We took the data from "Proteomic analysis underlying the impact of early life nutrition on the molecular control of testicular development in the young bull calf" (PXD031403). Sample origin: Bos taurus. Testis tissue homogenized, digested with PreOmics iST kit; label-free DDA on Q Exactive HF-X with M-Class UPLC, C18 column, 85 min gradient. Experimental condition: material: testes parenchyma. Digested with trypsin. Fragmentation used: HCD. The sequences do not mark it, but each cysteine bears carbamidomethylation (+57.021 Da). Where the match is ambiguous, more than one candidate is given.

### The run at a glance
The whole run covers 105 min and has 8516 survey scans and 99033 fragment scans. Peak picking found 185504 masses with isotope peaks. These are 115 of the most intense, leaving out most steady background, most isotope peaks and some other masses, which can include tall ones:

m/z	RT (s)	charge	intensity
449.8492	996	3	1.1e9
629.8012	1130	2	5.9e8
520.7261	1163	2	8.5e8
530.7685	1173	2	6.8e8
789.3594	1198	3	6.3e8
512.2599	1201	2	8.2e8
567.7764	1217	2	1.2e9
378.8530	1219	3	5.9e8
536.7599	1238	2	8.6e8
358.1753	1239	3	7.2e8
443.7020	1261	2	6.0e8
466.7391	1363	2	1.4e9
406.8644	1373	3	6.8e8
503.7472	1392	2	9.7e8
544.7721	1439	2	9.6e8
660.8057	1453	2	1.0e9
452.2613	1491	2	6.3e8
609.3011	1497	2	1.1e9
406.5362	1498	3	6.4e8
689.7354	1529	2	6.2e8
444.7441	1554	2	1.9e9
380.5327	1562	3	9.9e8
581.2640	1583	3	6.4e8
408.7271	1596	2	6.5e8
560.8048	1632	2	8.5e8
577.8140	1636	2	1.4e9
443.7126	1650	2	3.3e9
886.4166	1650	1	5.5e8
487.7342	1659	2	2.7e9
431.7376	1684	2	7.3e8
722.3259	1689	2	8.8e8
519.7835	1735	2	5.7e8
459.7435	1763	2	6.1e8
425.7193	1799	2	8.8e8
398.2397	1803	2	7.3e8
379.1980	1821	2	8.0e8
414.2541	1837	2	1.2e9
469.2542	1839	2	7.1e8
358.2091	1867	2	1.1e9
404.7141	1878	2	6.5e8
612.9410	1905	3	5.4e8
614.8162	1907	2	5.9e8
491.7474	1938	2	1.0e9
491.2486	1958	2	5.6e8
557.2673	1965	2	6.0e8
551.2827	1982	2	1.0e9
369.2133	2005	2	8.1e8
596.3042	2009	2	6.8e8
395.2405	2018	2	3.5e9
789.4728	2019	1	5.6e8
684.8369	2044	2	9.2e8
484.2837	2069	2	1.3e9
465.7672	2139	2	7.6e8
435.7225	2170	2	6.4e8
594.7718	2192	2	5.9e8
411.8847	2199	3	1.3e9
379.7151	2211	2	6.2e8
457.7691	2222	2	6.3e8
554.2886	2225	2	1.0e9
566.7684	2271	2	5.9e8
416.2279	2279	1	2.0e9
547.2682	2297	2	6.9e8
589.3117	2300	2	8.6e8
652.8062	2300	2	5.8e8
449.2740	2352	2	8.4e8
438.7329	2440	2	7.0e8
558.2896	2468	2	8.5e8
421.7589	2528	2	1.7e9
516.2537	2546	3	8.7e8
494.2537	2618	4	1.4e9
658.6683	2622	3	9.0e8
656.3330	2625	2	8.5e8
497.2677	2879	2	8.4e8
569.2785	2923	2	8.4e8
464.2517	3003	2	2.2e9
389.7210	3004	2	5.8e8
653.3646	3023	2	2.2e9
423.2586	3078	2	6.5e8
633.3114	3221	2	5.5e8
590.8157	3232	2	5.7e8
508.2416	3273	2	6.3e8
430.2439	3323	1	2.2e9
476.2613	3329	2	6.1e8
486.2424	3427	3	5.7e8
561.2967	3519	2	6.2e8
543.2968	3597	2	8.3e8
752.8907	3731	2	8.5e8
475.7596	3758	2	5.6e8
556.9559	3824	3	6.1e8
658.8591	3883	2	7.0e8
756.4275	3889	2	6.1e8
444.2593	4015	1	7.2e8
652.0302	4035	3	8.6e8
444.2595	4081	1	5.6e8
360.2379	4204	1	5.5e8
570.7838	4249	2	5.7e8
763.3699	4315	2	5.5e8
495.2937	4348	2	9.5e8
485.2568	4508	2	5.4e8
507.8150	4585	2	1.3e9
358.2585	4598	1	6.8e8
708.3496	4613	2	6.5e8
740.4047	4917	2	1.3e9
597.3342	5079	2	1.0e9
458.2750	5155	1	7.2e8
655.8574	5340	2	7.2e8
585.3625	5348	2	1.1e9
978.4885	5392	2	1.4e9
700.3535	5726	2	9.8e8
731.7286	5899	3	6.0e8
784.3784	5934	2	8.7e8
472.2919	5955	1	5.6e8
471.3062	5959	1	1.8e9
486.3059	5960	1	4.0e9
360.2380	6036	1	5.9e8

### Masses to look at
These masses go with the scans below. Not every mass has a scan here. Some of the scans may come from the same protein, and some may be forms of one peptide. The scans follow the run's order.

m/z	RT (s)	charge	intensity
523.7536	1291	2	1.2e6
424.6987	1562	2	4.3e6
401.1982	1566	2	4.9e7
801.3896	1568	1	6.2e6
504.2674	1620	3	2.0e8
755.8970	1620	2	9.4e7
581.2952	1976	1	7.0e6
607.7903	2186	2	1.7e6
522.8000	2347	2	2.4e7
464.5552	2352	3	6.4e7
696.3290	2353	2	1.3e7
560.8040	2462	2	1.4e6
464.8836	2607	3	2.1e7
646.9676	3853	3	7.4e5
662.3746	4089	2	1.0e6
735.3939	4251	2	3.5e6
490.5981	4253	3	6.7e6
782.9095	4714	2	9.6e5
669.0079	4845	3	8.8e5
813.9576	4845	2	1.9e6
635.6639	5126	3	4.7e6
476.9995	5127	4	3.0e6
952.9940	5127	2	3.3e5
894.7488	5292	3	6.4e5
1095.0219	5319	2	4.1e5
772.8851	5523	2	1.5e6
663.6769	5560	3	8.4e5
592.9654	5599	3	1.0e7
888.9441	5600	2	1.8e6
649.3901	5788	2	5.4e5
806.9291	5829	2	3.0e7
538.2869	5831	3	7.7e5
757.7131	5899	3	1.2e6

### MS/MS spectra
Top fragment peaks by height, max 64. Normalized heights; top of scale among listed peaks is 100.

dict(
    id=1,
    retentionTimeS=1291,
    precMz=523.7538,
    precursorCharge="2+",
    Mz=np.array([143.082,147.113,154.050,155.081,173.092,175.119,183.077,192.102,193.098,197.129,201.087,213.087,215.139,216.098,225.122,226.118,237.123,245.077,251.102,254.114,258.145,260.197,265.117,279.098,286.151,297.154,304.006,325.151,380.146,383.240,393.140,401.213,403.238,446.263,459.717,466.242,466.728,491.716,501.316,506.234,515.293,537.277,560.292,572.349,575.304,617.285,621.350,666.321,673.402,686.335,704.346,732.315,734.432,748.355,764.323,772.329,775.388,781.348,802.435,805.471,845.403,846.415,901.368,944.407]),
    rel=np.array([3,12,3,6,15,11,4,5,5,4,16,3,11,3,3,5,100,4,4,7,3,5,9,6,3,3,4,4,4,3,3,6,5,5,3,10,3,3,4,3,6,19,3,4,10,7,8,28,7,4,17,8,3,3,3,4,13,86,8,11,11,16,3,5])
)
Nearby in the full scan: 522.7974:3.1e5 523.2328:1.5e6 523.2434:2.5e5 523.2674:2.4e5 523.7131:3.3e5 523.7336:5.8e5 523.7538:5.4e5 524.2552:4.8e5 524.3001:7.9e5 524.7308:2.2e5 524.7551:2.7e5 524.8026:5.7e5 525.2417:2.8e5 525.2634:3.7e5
Peptide call: EAAAEEGELK
Probability correct: 99%
Could also be: n/a
Source protein: TAF11 RNA polymerase II, TATA box binding protein (TBP)-associated factor, 28kDa (TAF11, Q3ZBP7)
What each peak is: 147.113 (y1) | 260.197 (y2) | 446.263 (y4) | 575.304 (y5) | 704.346 (y6) | 775.388 (y7) | 846.415 (y8) | 201.087 (b2) | 686.335 (y6-H2O) | 183.077 (b2-H2O) | 254.114 (b3-H2O) | 325.151 (b4-H2O) | 173.092 (a2)
Apparently also in the isolation window: TYDEAYQR (2+, m/z 523.23): 175.119 (y1) | 265.117 (b2) | 380.146 (b3) | 466.242 (y3) | 537.277 (y4) | 666.321 (y5) | 781.348 (y6) | 944.407 (y7)

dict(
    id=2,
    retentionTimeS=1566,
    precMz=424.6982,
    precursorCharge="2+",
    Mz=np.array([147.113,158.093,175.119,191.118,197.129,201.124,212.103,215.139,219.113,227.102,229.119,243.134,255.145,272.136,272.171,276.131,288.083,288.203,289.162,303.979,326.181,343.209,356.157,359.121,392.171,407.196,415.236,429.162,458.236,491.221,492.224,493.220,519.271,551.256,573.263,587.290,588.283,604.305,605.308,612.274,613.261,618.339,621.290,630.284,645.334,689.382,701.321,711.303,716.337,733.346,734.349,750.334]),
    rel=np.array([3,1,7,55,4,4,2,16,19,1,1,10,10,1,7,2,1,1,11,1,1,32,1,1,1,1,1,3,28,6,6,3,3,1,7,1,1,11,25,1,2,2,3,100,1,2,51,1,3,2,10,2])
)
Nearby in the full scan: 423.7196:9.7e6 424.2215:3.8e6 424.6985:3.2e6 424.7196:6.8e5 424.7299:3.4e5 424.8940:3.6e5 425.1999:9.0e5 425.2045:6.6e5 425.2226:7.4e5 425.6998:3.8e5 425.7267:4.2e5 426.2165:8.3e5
Peptide call: GGFEDAPR
Probability correct: 80%
Could also be: GGEFDAPR [15%]
Two adjacent residues could be the other way round.
Source protein: Putative transcription factor Ovo-like 1 (OVOL1, A0AAA9SW96), if the peptide is right
What each peak is, assuming the first: 175.119 (y1) | 272.171 (y2) | 343.209 (y3) | 458.236 (y4) | 734.349 (y6) | 158.093 (y1-NH3) | 255.145 (y2-NH3) | 326.181 (y3-NH3) | 716.337 (y6-H2O)

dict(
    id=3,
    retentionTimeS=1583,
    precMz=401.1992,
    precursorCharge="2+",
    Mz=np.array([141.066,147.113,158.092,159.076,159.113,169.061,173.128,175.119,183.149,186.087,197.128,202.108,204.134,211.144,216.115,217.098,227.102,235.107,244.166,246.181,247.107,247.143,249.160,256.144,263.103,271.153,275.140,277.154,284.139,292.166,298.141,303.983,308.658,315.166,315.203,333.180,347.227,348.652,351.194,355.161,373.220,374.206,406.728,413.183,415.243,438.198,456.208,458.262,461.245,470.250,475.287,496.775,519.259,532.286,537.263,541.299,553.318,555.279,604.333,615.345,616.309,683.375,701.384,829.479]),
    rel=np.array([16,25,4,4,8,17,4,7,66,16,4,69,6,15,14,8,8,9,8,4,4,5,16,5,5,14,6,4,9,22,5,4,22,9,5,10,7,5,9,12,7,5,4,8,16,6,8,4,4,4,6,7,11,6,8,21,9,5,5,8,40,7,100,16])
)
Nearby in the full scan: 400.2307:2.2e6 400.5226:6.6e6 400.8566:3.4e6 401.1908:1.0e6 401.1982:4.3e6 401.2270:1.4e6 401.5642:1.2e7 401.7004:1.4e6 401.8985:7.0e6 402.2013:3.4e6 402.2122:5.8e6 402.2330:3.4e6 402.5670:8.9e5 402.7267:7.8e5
Peptide call: ANPWEGK
Probability correct: 99%
Could also be: n/a
Source protein: Aldo-keto reductase family 7 member A2 (AKR7A2, A0AAA9S338)
What each peak is: 147.113 (y1) | 204.134 (y2) | 333.180 (y3) | 519.259 (y4) | 616.309 (y5) | 308.658 (y5++) | 186.087 (b2) | 315.166 (y3-H2O) | 169.061 (b2-NH3) | 158.092 (a2)

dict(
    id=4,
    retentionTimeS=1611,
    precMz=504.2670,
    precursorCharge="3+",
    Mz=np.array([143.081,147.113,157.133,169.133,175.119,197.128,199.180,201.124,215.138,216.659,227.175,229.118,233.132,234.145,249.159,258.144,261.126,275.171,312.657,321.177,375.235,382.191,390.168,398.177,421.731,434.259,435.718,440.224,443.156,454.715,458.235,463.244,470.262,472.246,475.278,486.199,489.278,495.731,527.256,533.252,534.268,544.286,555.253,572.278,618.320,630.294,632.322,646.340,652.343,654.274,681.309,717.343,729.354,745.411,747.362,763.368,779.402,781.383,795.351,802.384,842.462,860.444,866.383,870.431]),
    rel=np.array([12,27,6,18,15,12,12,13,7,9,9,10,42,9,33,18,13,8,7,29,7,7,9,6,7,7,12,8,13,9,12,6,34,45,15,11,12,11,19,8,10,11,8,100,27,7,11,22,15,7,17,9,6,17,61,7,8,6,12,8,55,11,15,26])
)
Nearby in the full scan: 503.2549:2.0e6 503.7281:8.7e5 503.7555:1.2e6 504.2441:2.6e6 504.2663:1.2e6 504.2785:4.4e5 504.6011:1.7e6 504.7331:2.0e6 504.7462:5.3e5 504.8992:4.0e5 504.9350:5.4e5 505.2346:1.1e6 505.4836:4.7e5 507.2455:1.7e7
Peptide call: REATNPPVIQEEK
Probability correct: 99%
Could also be: n/a
Source protein: Protein disulfide-isomerase A3 (PDIA3, P38657)
What each peak is: 147.113 (y1) | 533.252 (y4) | 646.340 (y5) | 745.411 (y6) | 842.462 (y7) | 421.731 (y7++) | 470.262 (y8++) | 458.235 (b4) | 572.278 (b5) | 618.320 (b11++) | 258.144 (y2-H2O) | 440.224 (b4-H2O) | 555.253 (b5-NH3) | 544.286 (a5)

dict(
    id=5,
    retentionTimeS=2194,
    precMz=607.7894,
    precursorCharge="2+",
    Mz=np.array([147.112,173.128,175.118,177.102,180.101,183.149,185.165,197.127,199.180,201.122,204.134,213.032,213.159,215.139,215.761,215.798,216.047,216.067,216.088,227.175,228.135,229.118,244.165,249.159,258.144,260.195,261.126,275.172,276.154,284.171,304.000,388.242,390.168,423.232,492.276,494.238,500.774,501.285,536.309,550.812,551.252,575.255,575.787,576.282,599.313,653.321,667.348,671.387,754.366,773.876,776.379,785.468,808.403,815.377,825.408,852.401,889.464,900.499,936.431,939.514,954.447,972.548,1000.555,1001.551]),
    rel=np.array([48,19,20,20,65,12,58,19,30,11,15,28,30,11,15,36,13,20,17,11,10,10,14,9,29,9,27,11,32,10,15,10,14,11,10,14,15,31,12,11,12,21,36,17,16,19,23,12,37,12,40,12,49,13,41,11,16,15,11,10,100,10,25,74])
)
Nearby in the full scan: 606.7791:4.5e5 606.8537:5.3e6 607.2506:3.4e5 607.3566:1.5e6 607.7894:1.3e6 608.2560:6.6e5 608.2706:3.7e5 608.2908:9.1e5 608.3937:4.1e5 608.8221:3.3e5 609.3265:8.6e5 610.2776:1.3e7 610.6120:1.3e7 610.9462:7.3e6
Peptide call: LM(ox)EATTEFTR
Probability correct: 99%
Could also be: n/a
Source protein: Coiled-coil domain containing 90B (CCDC90B, A0AAA9TGQ0)
What each peak is: 175.118 (y1) | 423.232 (y3) | 653.321 (y5) | 754.366 (y6) | 825.408 (y7) | 954.447 (y8) | 551.252 (y9++) | 261.126 (b2) | 390.168 (b3) | 936.431 (y8-H2O) | 197.127 (b2-CH4SO) | 575.787 (parent-CH4SO++)

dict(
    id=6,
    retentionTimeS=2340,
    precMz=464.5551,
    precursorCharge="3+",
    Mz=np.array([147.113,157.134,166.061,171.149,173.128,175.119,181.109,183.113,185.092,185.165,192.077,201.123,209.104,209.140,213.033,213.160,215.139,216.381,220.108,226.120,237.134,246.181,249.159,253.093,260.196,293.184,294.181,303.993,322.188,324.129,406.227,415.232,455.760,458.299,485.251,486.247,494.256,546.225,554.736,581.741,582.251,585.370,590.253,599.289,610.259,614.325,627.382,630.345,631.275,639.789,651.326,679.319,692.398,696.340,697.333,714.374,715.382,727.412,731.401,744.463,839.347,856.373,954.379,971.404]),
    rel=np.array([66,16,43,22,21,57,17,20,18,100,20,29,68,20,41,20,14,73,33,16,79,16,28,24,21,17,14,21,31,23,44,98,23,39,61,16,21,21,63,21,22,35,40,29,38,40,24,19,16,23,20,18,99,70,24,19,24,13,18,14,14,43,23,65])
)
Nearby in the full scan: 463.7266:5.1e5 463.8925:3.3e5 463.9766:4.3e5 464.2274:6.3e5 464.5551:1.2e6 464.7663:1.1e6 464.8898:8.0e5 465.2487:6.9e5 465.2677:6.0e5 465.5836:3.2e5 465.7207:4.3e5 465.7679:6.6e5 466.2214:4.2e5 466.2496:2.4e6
Peptide call: LVAHDCPNYFR
Probability correct: 99%
Could also be: n/a
Source protein: Aldo-keto reductase family 7 member A2 (AKR7A2, A0AAA9S338)
What each peak is: 175.119 (y1) | 322.188 (y2) | 485.251 (y3) | 599.289 (y4) | 696.340 (y5) | 856.373 (y6) | 971.404 (y7) | 554.736 (y8++) | 590.253 (y9++) | 639.789 (y10++) | 213.160 (b2) | 679.319 (y5-NH3) | 839.347 (y6-NH3) | 954.379 (y7-NH3) | 546.225 (y8-NH3++) | 581.741 (y9-NH3++) | 631.275 (y10-NH3++) | 185.165 (a2) | 324.129 (internal AHD)

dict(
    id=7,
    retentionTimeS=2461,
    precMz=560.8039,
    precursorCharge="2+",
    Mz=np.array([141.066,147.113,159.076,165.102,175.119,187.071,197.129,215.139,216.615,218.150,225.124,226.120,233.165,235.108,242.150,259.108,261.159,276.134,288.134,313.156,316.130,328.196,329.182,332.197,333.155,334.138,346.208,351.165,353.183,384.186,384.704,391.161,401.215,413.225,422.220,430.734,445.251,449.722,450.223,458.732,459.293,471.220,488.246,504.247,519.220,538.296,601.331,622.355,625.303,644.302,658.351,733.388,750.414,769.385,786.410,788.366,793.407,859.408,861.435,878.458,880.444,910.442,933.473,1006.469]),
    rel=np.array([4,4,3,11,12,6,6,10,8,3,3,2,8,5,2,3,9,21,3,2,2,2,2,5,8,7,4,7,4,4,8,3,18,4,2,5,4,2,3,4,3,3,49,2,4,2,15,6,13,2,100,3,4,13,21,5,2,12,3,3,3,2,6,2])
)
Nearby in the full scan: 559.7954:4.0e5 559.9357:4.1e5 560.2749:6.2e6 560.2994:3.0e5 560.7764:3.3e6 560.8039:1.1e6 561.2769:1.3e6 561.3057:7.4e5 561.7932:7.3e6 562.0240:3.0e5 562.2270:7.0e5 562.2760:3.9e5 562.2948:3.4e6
Peptide call: ELQQYIQAK
Probability correct: 90%
Could also be: n/a
Source protein: Zinc finger CCCH-type containing 8 (ZC3H8, F6QNS8)
What each peak is: 147.113 (y1) | 218.150 (y2) | 346.208 (y3) | 459.293 (y4) | 622.355 (y5) | 750.414 (y6) | 328.196 (y3-H2O) | 329.182 (y3-NH3) | 733.388 (y6-NH3) | 225.124 (b2-H2O) | 353.183 (b3-H2O) | 644.302 (b5-H2O) | 215.139 (a2)

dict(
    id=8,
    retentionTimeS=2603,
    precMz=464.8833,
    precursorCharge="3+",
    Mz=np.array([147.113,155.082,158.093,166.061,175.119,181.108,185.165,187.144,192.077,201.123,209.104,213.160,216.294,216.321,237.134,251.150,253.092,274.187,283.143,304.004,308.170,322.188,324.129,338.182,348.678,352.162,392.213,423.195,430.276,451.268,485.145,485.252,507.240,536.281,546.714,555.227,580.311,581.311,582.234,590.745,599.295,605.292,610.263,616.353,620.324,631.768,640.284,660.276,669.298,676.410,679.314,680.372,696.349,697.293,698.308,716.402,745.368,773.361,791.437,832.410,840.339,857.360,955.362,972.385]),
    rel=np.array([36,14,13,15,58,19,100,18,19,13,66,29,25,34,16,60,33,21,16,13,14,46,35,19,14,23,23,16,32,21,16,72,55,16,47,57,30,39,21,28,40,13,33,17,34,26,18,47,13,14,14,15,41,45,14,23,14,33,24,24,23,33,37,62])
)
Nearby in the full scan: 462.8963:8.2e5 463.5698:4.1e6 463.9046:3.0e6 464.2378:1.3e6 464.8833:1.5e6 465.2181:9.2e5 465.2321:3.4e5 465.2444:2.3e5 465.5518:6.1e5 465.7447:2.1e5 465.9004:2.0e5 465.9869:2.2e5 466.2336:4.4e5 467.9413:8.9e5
Peptide call: not identified

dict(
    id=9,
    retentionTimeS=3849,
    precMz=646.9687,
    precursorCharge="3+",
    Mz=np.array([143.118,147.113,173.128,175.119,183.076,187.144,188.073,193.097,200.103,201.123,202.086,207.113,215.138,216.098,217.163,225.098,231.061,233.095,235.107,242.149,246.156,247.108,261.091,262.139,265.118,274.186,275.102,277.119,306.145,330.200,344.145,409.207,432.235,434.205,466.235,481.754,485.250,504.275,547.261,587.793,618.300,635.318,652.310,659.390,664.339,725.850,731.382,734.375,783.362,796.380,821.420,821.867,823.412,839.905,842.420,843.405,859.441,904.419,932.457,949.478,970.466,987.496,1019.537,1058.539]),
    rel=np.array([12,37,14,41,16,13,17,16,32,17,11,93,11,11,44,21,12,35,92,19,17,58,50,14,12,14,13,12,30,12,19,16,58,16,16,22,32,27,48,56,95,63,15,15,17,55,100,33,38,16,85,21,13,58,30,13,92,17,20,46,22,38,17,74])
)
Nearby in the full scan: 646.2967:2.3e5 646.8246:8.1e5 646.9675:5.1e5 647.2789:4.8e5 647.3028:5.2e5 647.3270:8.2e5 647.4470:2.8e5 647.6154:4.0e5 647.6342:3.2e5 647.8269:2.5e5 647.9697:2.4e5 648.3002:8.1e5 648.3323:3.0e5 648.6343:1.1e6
Peptide call: MELDFEPDTSDGGTLRR
Probability correct: 99%
Could also be: n/a
Source protein: PABIR family member 2 (PABIR2, A0A3Q1MJN7)
What each peak is: 175.119 (y1) | 659.390 (y6) | 330.200 (y6++) | 481.754 (y9++) | 587.793 (y11++) | 652.310 (y12++) | 725.850 (y13++) | 783.362 (y14++) | 839.905 (y15++) | 904.419 (y16++) | 261.091 (b2) | 233.095 (a2)
Apparently also in the isolation window: DDIQSVMTEVR (2+, m/z 646.81): 231.061 (b2) | 274.186 (y2) | 344.145 (b3) | 504.275 (y4) | 635.318 (y5) | 821.420 (y7) | 949.478 (y8)

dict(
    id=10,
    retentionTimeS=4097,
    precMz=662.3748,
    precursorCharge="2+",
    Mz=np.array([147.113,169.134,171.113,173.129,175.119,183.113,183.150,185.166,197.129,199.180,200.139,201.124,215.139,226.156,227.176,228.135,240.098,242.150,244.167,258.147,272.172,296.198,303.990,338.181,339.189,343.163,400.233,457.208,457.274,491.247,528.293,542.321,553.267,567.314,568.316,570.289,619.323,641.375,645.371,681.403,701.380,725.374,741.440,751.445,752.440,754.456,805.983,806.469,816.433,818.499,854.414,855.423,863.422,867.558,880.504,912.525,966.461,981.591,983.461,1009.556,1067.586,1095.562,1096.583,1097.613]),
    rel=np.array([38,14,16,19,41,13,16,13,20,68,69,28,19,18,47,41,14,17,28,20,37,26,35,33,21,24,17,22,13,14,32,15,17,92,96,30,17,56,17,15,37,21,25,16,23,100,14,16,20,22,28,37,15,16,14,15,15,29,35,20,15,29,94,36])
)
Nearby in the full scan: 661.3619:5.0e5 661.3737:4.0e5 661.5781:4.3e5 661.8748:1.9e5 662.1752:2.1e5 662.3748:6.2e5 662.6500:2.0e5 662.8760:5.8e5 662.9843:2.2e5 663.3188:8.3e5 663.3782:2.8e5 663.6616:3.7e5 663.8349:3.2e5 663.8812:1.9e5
Peptide call: NLDNIILQQPR
Probability correct: 99%
Could also be: n/a
Source protein: Exocyst complex component (EXOC6B, A0AAA9ST33)
What each peak is: 175.119 (y1) | 272.172 (y2) | 400.233 (y3) | 528.293 (y4) | 641.375 (y5) | 754.456 (y6) | 867.558 (y7) | 981.591 (y8) | 228.135 (b2) | 343.163 (b3) | 457.208 (b4) | 570.289 (b5) | 553.267 (b5-NH3) | 200.139 (a2)

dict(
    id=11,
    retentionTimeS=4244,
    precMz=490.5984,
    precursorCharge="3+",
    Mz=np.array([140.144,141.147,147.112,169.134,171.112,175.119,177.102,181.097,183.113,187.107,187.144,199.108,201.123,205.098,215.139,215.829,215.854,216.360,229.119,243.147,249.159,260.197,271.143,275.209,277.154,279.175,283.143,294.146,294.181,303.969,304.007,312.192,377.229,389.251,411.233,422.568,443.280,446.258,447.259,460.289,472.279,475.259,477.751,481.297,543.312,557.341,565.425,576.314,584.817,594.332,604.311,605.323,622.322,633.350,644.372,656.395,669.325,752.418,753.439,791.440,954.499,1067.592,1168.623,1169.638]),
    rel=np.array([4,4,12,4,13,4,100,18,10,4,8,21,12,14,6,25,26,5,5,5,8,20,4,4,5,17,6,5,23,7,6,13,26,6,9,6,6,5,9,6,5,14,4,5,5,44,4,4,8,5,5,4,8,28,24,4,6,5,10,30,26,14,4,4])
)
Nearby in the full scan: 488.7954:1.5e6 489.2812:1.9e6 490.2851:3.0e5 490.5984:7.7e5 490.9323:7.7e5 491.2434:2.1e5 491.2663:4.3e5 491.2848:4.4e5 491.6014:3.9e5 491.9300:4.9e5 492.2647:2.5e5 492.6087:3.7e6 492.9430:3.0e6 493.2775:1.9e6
Peptide call: GFPTIYFSPANKK
Probability correct: 99%
Could also be: n/a
Source protein: Protein disulfide-isomerase A3 (PDIA3, P38657)
What each peak is: 147.112 (y1) | 275.209 (y2) | 389.251 (y3) | 460.289 (y4) | 557.341 (y5) | 279.175 (y5++) | 644.372 (y6) | 791.440 (y7) | 954.499 (y8) | 477.751 (y8++) | 1067.592 (y9) | 1168.623 (y10) | 584.817 (y10++) | 633.350 (y11++) | 422.568 (y11+++) | 205.098 (b2) | 576.314 (y10-NH3++) | 177.102 (a2) | 171.112 (internal PT-CO) | 181.097 (internal PT-H2O) | 187.144 (internal TI-CO) | 199.108 (internal PT) | 215.139 (internal TI) | 243.147 (internal NK) | 249.159 (internal IY-CO) | 277.154 (internal IY) | 294.181 (internal PTI-H2O) | 312.192 (internal PTI) | 411.233 (internal PANK) | 475.259 (internal PTIY) | 622.322 (internal PTIYF)

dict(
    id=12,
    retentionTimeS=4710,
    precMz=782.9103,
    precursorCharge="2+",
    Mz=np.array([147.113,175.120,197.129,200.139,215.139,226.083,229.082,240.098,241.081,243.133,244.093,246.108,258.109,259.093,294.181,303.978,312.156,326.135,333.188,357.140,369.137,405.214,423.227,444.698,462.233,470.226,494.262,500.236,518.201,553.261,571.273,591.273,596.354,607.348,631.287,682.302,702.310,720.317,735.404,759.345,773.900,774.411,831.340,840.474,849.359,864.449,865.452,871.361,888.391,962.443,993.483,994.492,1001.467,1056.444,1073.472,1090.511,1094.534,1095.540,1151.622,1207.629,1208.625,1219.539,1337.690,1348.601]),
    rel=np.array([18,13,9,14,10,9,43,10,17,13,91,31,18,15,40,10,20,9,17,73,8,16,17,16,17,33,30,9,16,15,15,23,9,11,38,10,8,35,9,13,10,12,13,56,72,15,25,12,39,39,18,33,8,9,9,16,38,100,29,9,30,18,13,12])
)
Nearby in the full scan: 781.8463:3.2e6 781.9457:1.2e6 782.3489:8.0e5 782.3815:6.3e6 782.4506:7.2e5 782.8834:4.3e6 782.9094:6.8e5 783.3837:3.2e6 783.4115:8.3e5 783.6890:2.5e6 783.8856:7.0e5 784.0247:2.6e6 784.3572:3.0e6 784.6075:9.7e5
Peptide call: QVDAPVDPFPLNPR
Probability correct: 90%
Could also be: n/a
Source protein: Pre-rRNA-processing protein TSR1 homolog (TSR1, F1MSR6)
What each peak is: 175.120 (y1) | 596.354 (y5) | 840.474 (y7) | 1151.622 (y10) | 1337.690 (y12) | 326.135 (b3-NH3) | 200.139 (a2) | 773.900 (parent-H2O++)
Apparently also in the isolation window: M(ox)QQNIQELEEQLEEEESAR (3+, m/z 783.69): 333.188 (y3) | 462.233 (y4) | 518.201 (b4) | 591.273 (y5) | 631.287 (b5) | 720.317 (y6) | 759.345 (b6) | 849.359 (y7) | 888.391 (b7) | 962.443 (y8) | 1090.511 (y9)

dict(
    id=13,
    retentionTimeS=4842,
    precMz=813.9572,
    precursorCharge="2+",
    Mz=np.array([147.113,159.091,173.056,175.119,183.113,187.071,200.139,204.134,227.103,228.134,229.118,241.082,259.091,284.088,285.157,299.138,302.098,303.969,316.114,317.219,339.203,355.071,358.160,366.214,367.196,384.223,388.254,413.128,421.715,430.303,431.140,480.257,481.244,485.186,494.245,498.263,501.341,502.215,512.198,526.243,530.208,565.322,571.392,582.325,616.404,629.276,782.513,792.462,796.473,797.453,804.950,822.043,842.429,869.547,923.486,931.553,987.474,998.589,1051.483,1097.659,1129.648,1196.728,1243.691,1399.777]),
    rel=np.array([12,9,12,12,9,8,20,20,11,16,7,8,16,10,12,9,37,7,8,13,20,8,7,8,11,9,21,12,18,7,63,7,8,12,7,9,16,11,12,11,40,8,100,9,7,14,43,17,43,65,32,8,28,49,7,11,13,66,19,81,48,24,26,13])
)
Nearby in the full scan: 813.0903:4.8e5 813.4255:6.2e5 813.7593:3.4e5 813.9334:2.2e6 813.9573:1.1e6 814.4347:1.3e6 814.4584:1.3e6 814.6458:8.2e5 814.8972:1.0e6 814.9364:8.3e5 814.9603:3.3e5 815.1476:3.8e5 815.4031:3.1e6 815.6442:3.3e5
Peptide call: QVGVNPTSIDSVIIGK
Probability correct: 98%
Could also be: n/a
Source protein: Aprataxin (APTX, Q7YRZ2)
What each peak is: 147.113 (y1) | 204.134 (y2) | 317.219 (y3) | 430.303 (y4) | 616.404 (y6) | 931.553 (y9) | 1129.648 (y11) | 565.322 (y11++) | 1243.691 (y12) | 1399.777 (y14) | 228.134 (b2) | 285.157 (b3) | 384.223 (b4) | 498.263 (b5) | 366.214 (b4-H2O) | 367.196 (b4-NH3) | 480.257 (b5-H2O) | 481.244 (b5-NH3) | 200.139 (a2) | 804.950 (parent-H2O++)
Apparently also in the isolation window: DGEEVVESPALLLQK (2+, m/z 813.93): 173.056 (b2) | 302.098 (b3) | 388.254 (y3) | 431.140 (b4) | 501.341 (y4) | 530.208 (b5) | 629.276 (b6) | 782.513 (y7) | 869.547 (y8) | 998.589 (y9) | 1097.659 (y10) | 1196.728 (y11)

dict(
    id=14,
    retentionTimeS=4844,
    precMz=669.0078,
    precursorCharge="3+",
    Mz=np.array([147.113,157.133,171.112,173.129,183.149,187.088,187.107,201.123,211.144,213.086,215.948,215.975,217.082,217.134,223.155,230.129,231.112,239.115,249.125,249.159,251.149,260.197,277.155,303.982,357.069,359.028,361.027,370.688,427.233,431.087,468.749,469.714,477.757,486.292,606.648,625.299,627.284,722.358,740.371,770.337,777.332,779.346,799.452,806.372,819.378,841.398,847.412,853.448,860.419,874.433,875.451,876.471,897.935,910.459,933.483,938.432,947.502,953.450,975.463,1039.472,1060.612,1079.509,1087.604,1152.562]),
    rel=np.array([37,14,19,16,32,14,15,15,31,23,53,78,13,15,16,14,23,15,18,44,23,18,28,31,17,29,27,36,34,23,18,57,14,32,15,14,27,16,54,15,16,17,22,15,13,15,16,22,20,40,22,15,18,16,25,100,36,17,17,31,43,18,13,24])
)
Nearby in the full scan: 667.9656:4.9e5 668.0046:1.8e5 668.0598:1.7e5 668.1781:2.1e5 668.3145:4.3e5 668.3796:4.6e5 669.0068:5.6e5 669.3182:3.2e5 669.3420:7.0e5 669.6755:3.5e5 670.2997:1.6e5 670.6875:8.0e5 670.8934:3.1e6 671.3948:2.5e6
Peptide call: LPTFGSHILTPAEM(ox)EAFK
Probability correct: 90%
Could also be: n/a
Source protein: GTPase-activating protein and VPS9 domain-containing protein 1 (GAPVD1, A5D794)
What each peak is: 147.113 (y1) | 770.337 (y6) | 938.432 (y8) | 469.714 (y8++) | 1039.472 (y9) | 1152.562 (y10) | 847.412 (y15++) | 897.935 (y16++) | 211.144 (b2) | 740.371 (b7) | 370.688 (b7++) | 853.448 (b8) | 427.233 (b8++) | 277.155 (y2-NH3) | 874.433 (y8-CH4SO) | 722.358 (b7-H2O) | 183.149 (a2) | 627.284 (internal PTFGSH)

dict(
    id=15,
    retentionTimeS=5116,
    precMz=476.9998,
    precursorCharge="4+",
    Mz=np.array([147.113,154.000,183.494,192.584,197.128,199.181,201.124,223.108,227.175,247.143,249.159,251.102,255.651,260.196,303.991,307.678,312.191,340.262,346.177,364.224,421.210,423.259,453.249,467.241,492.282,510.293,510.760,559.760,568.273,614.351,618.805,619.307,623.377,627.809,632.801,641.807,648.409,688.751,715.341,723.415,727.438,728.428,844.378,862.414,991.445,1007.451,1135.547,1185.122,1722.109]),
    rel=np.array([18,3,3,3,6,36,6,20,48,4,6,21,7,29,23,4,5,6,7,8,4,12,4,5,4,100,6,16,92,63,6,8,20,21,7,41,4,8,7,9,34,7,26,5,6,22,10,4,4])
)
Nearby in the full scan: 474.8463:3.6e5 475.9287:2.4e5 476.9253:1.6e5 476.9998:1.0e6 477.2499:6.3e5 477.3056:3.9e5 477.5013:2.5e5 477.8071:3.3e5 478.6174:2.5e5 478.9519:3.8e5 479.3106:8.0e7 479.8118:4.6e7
Peptide call: KYEGGRELSDFISYLK
Probability correct: 99%
Could also be: n/a
Source protein: Protein disulfide-isomerase A3 (PDIA3, P38657)
What each peak is: 147.113 (y1) | 260.196 (y2) | 423.259 (y3) | 510.293 (y4) | 255.651 (y4++) | 623.377 (y5) | 312.191 (y5++) | 421.210 (b3) | 346.177 (b6++) | 467.241 (b8++) | 510.760 (b9++) | 1135.547 (b10) | 568.273 (b10++) | 641.807 (b11++) | 492.282 (y4-H2O) | 559.760 (b10-NH3++) | 632.801 (b11-H2O++) | 201.124 (internal LS) | 223.108 (internal SY-CO) | 251.102 (internal SY)

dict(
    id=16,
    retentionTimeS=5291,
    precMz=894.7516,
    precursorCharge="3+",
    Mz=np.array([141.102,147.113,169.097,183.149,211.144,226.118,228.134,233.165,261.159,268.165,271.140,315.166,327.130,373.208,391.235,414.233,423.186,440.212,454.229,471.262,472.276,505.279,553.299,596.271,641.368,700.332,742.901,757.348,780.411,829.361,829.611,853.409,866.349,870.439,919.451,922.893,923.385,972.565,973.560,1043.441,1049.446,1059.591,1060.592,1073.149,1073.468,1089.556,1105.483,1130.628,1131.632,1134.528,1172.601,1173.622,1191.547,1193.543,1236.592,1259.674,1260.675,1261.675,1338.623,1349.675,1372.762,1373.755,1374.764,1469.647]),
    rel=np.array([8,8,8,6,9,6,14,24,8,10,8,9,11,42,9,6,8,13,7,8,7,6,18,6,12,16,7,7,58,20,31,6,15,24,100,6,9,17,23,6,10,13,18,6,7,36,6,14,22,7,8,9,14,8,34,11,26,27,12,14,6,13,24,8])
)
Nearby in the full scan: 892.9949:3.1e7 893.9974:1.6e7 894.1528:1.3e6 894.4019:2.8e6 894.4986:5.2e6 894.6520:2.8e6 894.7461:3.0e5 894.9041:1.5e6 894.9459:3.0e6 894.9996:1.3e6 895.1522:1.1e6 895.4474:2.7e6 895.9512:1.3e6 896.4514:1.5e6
Peptide call: NGVNVISGPIFDYDYDGLHDTQDK
Probability correct: 90%
Could also be: n/a
Source protein: Autotaxin (ENPP2, A1A4K5)
What each peak is: 147.113 (y1) | 1191.547 (y10) | 596.271 (y10++) | 1469.647 (y12) | 866.349 (y14++) | 922.893 (y15++) | 1043.441 (y18++) | 271.140 (b3)

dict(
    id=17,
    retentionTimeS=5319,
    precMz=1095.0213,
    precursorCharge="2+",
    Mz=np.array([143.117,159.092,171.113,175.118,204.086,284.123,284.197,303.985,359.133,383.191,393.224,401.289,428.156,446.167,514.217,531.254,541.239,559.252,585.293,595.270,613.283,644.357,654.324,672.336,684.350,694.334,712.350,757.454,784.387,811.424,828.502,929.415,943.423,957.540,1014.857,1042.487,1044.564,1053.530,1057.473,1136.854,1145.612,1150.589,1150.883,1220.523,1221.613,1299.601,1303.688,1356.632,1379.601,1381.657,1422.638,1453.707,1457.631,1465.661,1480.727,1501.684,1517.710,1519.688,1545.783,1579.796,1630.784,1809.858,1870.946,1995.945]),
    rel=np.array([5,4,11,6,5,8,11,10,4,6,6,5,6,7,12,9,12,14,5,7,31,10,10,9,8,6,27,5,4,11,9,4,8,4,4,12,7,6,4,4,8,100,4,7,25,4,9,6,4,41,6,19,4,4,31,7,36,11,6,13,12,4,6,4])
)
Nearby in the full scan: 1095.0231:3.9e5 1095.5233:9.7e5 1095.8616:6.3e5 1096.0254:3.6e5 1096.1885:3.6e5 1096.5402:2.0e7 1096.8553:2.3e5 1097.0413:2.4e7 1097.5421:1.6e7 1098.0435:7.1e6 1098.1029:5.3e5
Peptide call: SN(deam)GWILPTVYQGM(ox)YNATTR
Probability correct: 85%
Could also be: n/a
Source protein: Aldo-keto reductase family 7 member A2 (AKR7A2, A0AAA9S338)
What each peak is: 175.118 (y1) | 929.415 (y8) | 1057.473 (y9) | 1220.523 (y10) | 1517.710 (y13) | 1630.784 (y14) | 446.167 (b4) | 559.252 (b5) | 672.336 (b6) | 1453.707 (y13-CH4SO) | 1042.487 (y18-H2O++) | 428.156 (b4-H2O) | 541.239 (b5-H2O) | 654.324 (b6-H2O) | 531.254 (a5) | 159.092 (W immonium)

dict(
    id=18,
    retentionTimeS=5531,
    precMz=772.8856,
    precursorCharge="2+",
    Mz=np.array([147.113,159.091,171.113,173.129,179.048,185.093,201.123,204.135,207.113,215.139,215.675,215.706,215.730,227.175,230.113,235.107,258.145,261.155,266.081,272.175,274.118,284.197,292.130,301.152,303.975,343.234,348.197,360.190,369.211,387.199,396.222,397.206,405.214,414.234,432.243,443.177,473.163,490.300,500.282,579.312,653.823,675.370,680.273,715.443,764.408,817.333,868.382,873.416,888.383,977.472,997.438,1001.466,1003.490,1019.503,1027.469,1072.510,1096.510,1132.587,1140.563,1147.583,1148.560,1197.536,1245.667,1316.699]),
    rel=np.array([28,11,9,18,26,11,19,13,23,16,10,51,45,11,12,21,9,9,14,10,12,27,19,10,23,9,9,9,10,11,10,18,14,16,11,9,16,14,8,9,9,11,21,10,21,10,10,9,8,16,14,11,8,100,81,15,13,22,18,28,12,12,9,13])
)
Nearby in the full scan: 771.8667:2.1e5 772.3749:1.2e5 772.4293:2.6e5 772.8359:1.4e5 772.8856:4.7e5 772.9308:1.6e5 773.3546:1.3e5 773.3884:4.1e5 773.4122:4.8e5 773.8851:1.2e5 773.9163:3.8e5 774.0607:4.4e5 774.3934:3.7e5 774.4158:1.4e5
Peptide call: FGSLLPIHPVMSSC
Probability correct: 99%
Could also be: n/a
Source protein: Serine/threonine-protein phosphatase 2A activator (PTPA, Q2KJ44)
What each peak is: 179.048 (y1) | 266.081 (y2) | 680.273 (y6) | 817.333 (y7) | 1027.469 (y9) | 1140.563 (y10) | 292.130 (b3) | 405.214 (b4) | 274.118 (b3-H2O) | 387.199 (b4-H2O) | 500.282 (b5-H2O) | 258.145 (internal GSL)
Apparently also in the isolation window: QTALIPDEVFDAVK (2+, m/z 773.41): 147.113 (y1) | 230.113 (b2) | 301.152 (b3) | 414.234 (b4) | 432.243 (y4) | 579.312 (y5) | 1019.503 (y9) | 1132.587 (y10) | 1245.667 (y11)

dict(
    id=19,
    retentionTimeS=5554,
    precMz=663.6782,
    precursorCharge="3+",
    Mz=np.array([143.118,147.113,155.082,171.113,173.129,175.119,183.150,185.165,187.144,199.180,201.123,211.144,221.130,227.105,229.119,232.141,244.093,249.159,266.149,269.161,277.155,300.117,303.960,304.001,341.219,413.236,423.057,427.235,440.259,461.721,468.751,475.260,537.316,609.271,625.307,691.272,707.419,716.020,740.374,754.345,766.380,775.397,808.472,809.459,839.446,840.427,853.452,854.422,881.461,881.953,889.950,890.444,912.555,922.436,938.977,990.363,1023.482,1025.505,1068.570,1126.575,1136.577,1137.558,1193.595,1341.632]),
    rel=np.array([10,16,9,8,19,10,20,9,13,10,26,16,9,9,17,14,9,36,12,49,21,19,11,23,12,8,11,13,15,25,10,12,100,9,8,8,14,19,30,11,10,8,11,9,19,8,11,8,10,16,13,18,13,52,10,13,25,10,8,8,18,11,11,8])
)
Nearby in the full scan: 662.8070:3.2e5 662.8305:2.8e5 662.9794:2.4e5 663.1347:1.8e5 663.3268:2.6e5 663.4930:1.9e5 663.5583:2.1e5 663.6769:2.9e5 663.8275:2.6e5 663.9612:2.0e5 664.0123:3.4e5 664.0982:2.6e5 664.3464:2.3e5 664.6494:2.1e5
Compared with scan 14, the neutral mass is about 15.99 Da lighter. The peaks in common include that scan's b2, b7, b8, b8++ and y1. Moved by the same mass, divided by the ion's charge: that scan's y6 to 754.345, y8 to 922.436, y8++ to 461.721, y9 to 1023.482, y10 to 1136.577.
Peptide call: LPTFGSHILTPAEMEAFK
Probability correct: 90%
Could also be: n/a
Source protein: GTPase-activating protein and VPS9 domain-containing protein 1 (GAPVD1, A5D794)
What each peak is: 147.113 (y1) | 625.307 (y5) | 754.345 (y6) | 922.436 (y8) | 461.721 (y8++) | 1023.482 (y9) | 1136.577 (y10) | 889.950 (y16++) | 211.144 (b2) | 740.374 (b7) | 853.452 (b8) | 427.235 (b8++) | 277.155 (y2-NH3) | 183.150 (a2)

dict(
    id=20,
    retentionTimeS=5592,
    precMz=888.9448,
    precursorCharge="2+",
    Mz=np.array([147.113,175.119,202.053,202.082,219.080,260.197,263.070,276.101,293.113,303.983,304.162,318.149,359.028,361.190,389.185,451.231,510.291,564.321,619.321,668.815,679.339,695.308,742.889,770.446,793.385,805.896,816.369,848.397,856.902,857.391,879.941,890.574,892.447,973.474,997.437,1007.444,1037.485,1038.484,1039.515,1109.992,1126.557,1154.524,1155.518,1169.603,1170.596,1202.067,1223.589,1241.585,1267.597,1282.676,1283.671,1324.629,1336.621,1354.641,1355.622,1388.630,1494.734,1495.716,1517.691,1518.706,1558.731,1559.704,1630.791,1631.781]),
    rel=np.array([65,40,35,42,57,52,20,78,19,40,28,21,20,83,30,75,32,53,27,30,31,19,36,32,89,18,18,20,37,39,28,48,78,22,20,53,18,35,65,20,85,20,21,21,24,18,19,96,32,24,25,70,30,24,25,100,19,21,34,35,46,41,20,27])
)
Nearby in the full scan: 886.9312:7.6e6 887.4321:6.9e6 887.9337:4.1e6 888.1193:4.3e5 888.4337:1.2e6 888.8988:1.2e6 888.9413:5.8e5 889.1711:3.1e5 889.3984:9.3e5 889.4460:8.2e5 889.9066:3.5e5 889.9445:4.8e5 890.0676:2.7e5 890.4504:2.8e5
Compared with scan 15, this peptide measures about 128.10 Da lighter. Shared peaks include scan 15's y1, y2 and y4. Moved by the same mass: scan 15's b3 to 293.113 (b2 here), b10 to 1007.444 (b9 here).
Peptide call: YEGGRELSDFISYLK
Probability correct: 99%
Could also be: n/a
Source protein: Protein disulfide-isomerase A3 (PDIA3, P38657)
What each peak is: 147.113 (y1) | 260.197 (y2) | 510.291 (y4) | 770.446 (y6) | 742.889 (y13++) | 293.113 (b2) | 1007.444 (b9) | 1154.524 (b10) | 1267.597 (b11) | 1354.641 (b12) | 1517.691 (b13) | 1630.791 (b14) | 1336.621 (b12-H2O) | 668.815 (b12-H2O++) | 879.941 (parent-H2O++) | 1155.518 (b10 13C) | 1518.706 (b13 13C)

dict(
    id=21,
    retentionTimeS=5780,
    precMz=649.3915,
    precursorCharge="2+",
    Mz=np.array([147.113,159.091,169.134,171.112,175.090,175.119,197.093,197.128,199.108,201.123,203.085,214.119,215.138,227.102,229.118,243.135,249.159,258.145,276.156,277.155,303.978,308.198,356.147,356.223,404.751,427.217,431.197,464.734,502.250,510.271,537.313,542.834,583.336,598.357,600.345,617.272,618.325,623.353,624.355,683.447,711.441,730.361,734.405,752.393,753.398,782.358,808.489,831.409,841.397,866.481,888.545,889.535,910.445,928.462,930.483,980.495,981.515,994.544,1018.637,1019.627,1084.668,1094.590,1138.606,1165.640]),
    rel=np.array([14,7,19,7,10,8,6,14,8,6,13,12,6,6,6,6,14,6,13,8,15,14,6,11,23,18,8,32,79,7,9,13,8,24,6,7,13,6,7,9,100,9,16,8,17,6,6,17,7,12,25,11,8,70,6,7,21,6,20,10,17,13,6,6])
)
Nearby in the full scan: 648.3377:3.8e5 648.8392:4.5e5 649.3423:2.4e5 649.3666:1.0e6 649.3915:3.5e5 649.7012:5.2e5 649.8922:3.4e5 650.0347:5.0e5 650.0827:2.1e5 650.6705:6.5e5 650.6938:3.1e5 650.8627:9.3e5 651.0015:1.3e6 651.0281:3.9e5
Peptide call: VNPVTALTLLEK
Probability correct: 90%
Could also be: n/a
Source protein: Exocyst complex component (EXOC6B, A0AAA9ST33)
What each peak is: 147.113 (y1) | 276.156 (y2) | 888.545 (y8) | 1084.668 (y10) | 542.834 (y10++) | 214.119 (b2) | 258.145 (y2-H2O) | 197.093 (b2-NH3)
Apparently also in the isolation window: KADIGLLPPLPTLDPEEK (3+, m/z 649.37): 502.250 (y4) | 598.357 (b6) | 711.441 (b7) | 730.361 (y6) | 808.489 (b8) | 831.409 (y7) | 928.462 (y8) | 1018.637 (b10) | 1138.606 (y10)

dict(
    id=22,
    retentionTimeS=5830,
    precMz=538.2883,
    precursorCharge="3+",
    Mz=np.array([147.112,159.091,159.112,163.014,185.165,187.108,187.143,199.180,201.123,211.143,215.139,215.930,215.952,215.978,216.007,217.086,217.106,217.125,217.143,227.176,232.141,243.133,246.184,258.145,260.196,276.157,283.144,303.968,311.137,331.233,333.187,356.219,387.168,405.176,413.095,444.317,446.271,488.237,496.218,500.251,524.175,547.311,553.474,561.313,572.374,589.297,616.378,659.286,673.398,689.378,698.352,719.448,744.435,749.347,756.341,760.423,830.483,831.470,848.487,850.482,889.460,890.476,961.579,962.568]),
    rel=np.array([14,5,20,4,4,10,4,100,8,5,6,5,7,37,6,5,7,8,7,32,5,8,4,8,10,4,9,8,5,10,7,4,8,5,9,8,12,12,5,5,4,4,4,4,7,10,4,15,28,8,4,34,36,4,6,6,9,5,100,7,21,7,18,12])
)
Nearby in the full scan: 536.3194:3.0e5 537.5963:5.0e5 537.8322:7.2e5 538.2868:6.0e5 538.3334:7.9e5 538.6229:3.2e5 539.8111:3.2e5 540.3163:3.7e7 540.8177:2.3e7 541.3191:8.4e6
Peptide call: FYAYNPLAGGLLTGR
Probability correct: 99%
Could also be: n/a
Source protein: Aldo-keto reductase family 7 member A2 (AKR7A2, A0AAA9S338)
What each peak is: 232.141 (y2) | 333.187 (y3) | 446.271 (y4) | 616.378 (y6) | 673.398 (y7) | 744.435 (y8) | 311.137 (b2) | 659.286 (b5) | 756.341 (b6) | 283.144 (a2)
Apparently also in the isolation window: LLEFQLALK (2+, m/z 537.83): 147.112 (y1) | 227.176 (b2) | 260.196 (y2) | 331.233 (y3) | 356.219 (b3) | 444.317 (y4) | 572.374 (y5) | 719.448 (y6) | 848.487 (y7)

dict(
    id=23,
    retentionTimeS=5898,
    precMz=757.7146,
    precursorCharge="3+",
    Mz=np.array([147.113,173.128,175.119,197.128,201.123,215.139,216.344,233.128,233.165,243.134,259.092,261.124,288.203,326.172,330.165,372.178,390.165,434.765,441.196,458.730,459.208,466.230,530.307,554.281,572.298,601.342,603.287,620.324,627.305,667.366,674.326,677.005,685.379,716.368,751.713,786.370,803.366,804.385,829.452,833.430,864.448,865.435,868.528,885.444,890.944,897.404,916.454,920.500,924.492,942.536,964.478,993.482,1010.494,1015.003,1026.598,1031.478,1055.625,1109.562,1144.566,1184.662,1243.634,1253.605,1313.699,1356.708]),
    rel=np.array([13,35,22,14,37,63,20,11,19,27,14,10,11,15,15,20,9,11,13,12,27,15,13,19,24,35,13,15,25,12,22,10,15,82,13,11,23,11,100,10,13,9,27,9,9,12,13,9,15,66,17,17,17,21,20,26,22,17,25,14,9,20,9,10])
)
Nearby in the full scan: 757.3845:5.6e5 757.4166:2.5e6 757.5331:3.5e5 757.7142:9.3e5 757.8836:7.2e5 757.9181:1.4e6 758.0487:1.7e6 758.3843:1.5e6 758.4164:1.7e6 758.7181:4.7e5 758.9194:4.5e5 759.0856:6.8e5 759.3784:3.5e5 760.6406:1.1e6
Peptide call: ELTFDTHALVLDLEAHGFDK
Probability correct: 99%
Could also be: n/a
Source protein: Coiled-coil domain containing 90B (CCDC90B, A0AAA9TGQ0)
What each peak is: 147.113 (y1) | 466.230 (y4) | 603.287 (y5) | 674.326 (y6) | 803.366 (y7) | 916.454 (y8) | 458.730 (y8++) | 1031.478 (y9) | 1144.566 (y10) | 1243.634 (y11) | 1356.708 (y12) | 833.430 (y15++) | 890.944 (y16++) | 964.478 (y17++) | 1015.003 (y18++) | 677.005 (y18+++) | 243.134 (b2) | 326.172 (b3-H2O) | 897.404 (b8-H2O) | 1010.494 (b9-H2O) | 1109.562 (b10-H2O) | 215.139 (a2) | 751.713 (parent-H2O+++)
Apparently also in the isolation window: SLEELLLDANQLR (2+, m/z 757.42): 175.119 (y1) | 201.123 (b2) | 288.203 (y2) | 330.165 (b3) | 459.208 (b4) | 530.307 (y4) | 601.342 (y5) | 685.379 (b6) | 716.368 (y6) | 829.452 (y7) | 942.536 (y8) | 1055.625 (y9) | 1184.662 (y10) | 1313.699 (y11)

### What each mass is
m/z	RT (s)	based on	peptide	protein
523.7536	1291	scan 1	EAAAEEGELK	TAF11
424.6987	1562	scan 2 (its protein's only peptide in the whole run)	GGFEDAPR (uncertain)	OVOL1, if the peptide is right (rests on one peptide)
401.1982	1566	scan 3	ANPWEGK	AKR7A2
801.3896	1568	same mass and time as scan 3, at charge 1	ANPWEGK	AKR7A2
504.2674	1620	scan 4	REATNPPVIQEEK	PDIA3
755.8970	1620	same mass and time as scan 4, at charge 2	REATNPPVIQEEK	PDIA3
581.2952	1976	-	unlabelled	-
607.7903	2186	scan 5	LM(ox)EATTEFTR	CCDC90B
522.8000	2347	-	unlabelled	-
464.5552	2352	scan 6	LVAHDCPNYFR	AKR7A2
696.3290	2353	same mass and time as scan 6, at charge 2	LVAHDCPNYFR	AKR7A2
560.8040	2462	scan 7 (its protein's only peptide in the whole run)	ELQQYIQAK	ZC3H8 (rests on one peptide)
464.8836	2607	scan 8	unlabelled	-
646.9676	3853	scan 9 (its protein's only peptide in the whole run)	MELDFEPDTSDGGTLRR	PABIR2 (rests on one peptide)
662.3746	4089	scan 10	NLDNIILQQPR	EXOC6B
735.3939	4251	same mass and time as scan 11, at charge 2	GFPTIYFSPANKK	PDIA3
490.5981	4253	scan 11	GFPTIYFSPANKK	PDIA3
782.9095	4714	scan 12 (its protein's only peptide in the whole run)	QVDAPVDPFPLNPR	TSR1 (rests on one peptide)
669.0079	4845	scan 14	LPTFGSHILTPAEM(ox)EAFK	GAPVD1
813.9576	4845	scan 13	QVGVNPTSIDSVIIGK	APTX
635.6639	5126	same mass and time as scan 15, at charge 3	KYEGGRELSDFISYLK	PDIA3
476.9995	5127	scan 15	KYEGGRELSDFISYLK	PDIA3
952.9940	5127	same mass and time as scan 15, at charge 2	KYEGGRELSDFISYLK	PDIA3
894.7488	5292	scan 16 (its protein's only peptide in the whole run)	NGVNVISGPIFDYDYDGLHDTQDK	ENPP2 (rests on one peptide)
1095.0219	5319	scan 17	SN(deam)GWILPTVYQGM(ox)YNATTR	AKR7A2
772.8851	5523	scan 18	FGSLLPIHPVMSSC	PTPA
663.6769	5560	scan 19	LPTFGSHILTPAEMEAFK	GAPVD1
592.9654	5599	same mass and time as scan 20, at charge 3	YEGGRELSDFISYLK	PDIA3
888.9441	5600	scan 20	YEGGRELSDFISYLK	PDIA3
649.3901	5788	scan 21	VNPVTALTLLEK	EXOC6B
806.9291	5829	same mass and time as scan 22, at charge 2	FYAYNPLAGGLLTGR	AKR7A2
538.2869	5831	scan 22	FYAYNPLAGGLLTGR	AKR7A2
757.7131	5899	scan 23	ELTFDTHALVLDLEAHGFDK	CCDC90B

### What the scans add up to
- Scans 3, 6, 17 and 22: 4 peptides of Aldo-keto reductase family 7 member A2 (AKR7A2, A0AAA9S338). These scans cover residues 225-231, 306-324, 341-355 and 468-478 of its 478 residues.
- Scans 4, 11, 15 and 20: 4 peptides of Protein disulfide-isomerase A3 (PDIA3, P38657). These scans cover residues 449-461 and 466-494 of its 505 residues.
- Scans 5 and 23: 2 peptides of Coiled-coil domain containing 90B (CCDC90B, A0AAA9TGQ0). These scans cover residues 155-174 and 285-294 of its 351 residues.
- Scans 10 and 21: 2 peptides of Exocyst complex component (EXOC6B, A0AAA9ST33). These scans cover residues 229-239 and 759-770 of its 815 residues.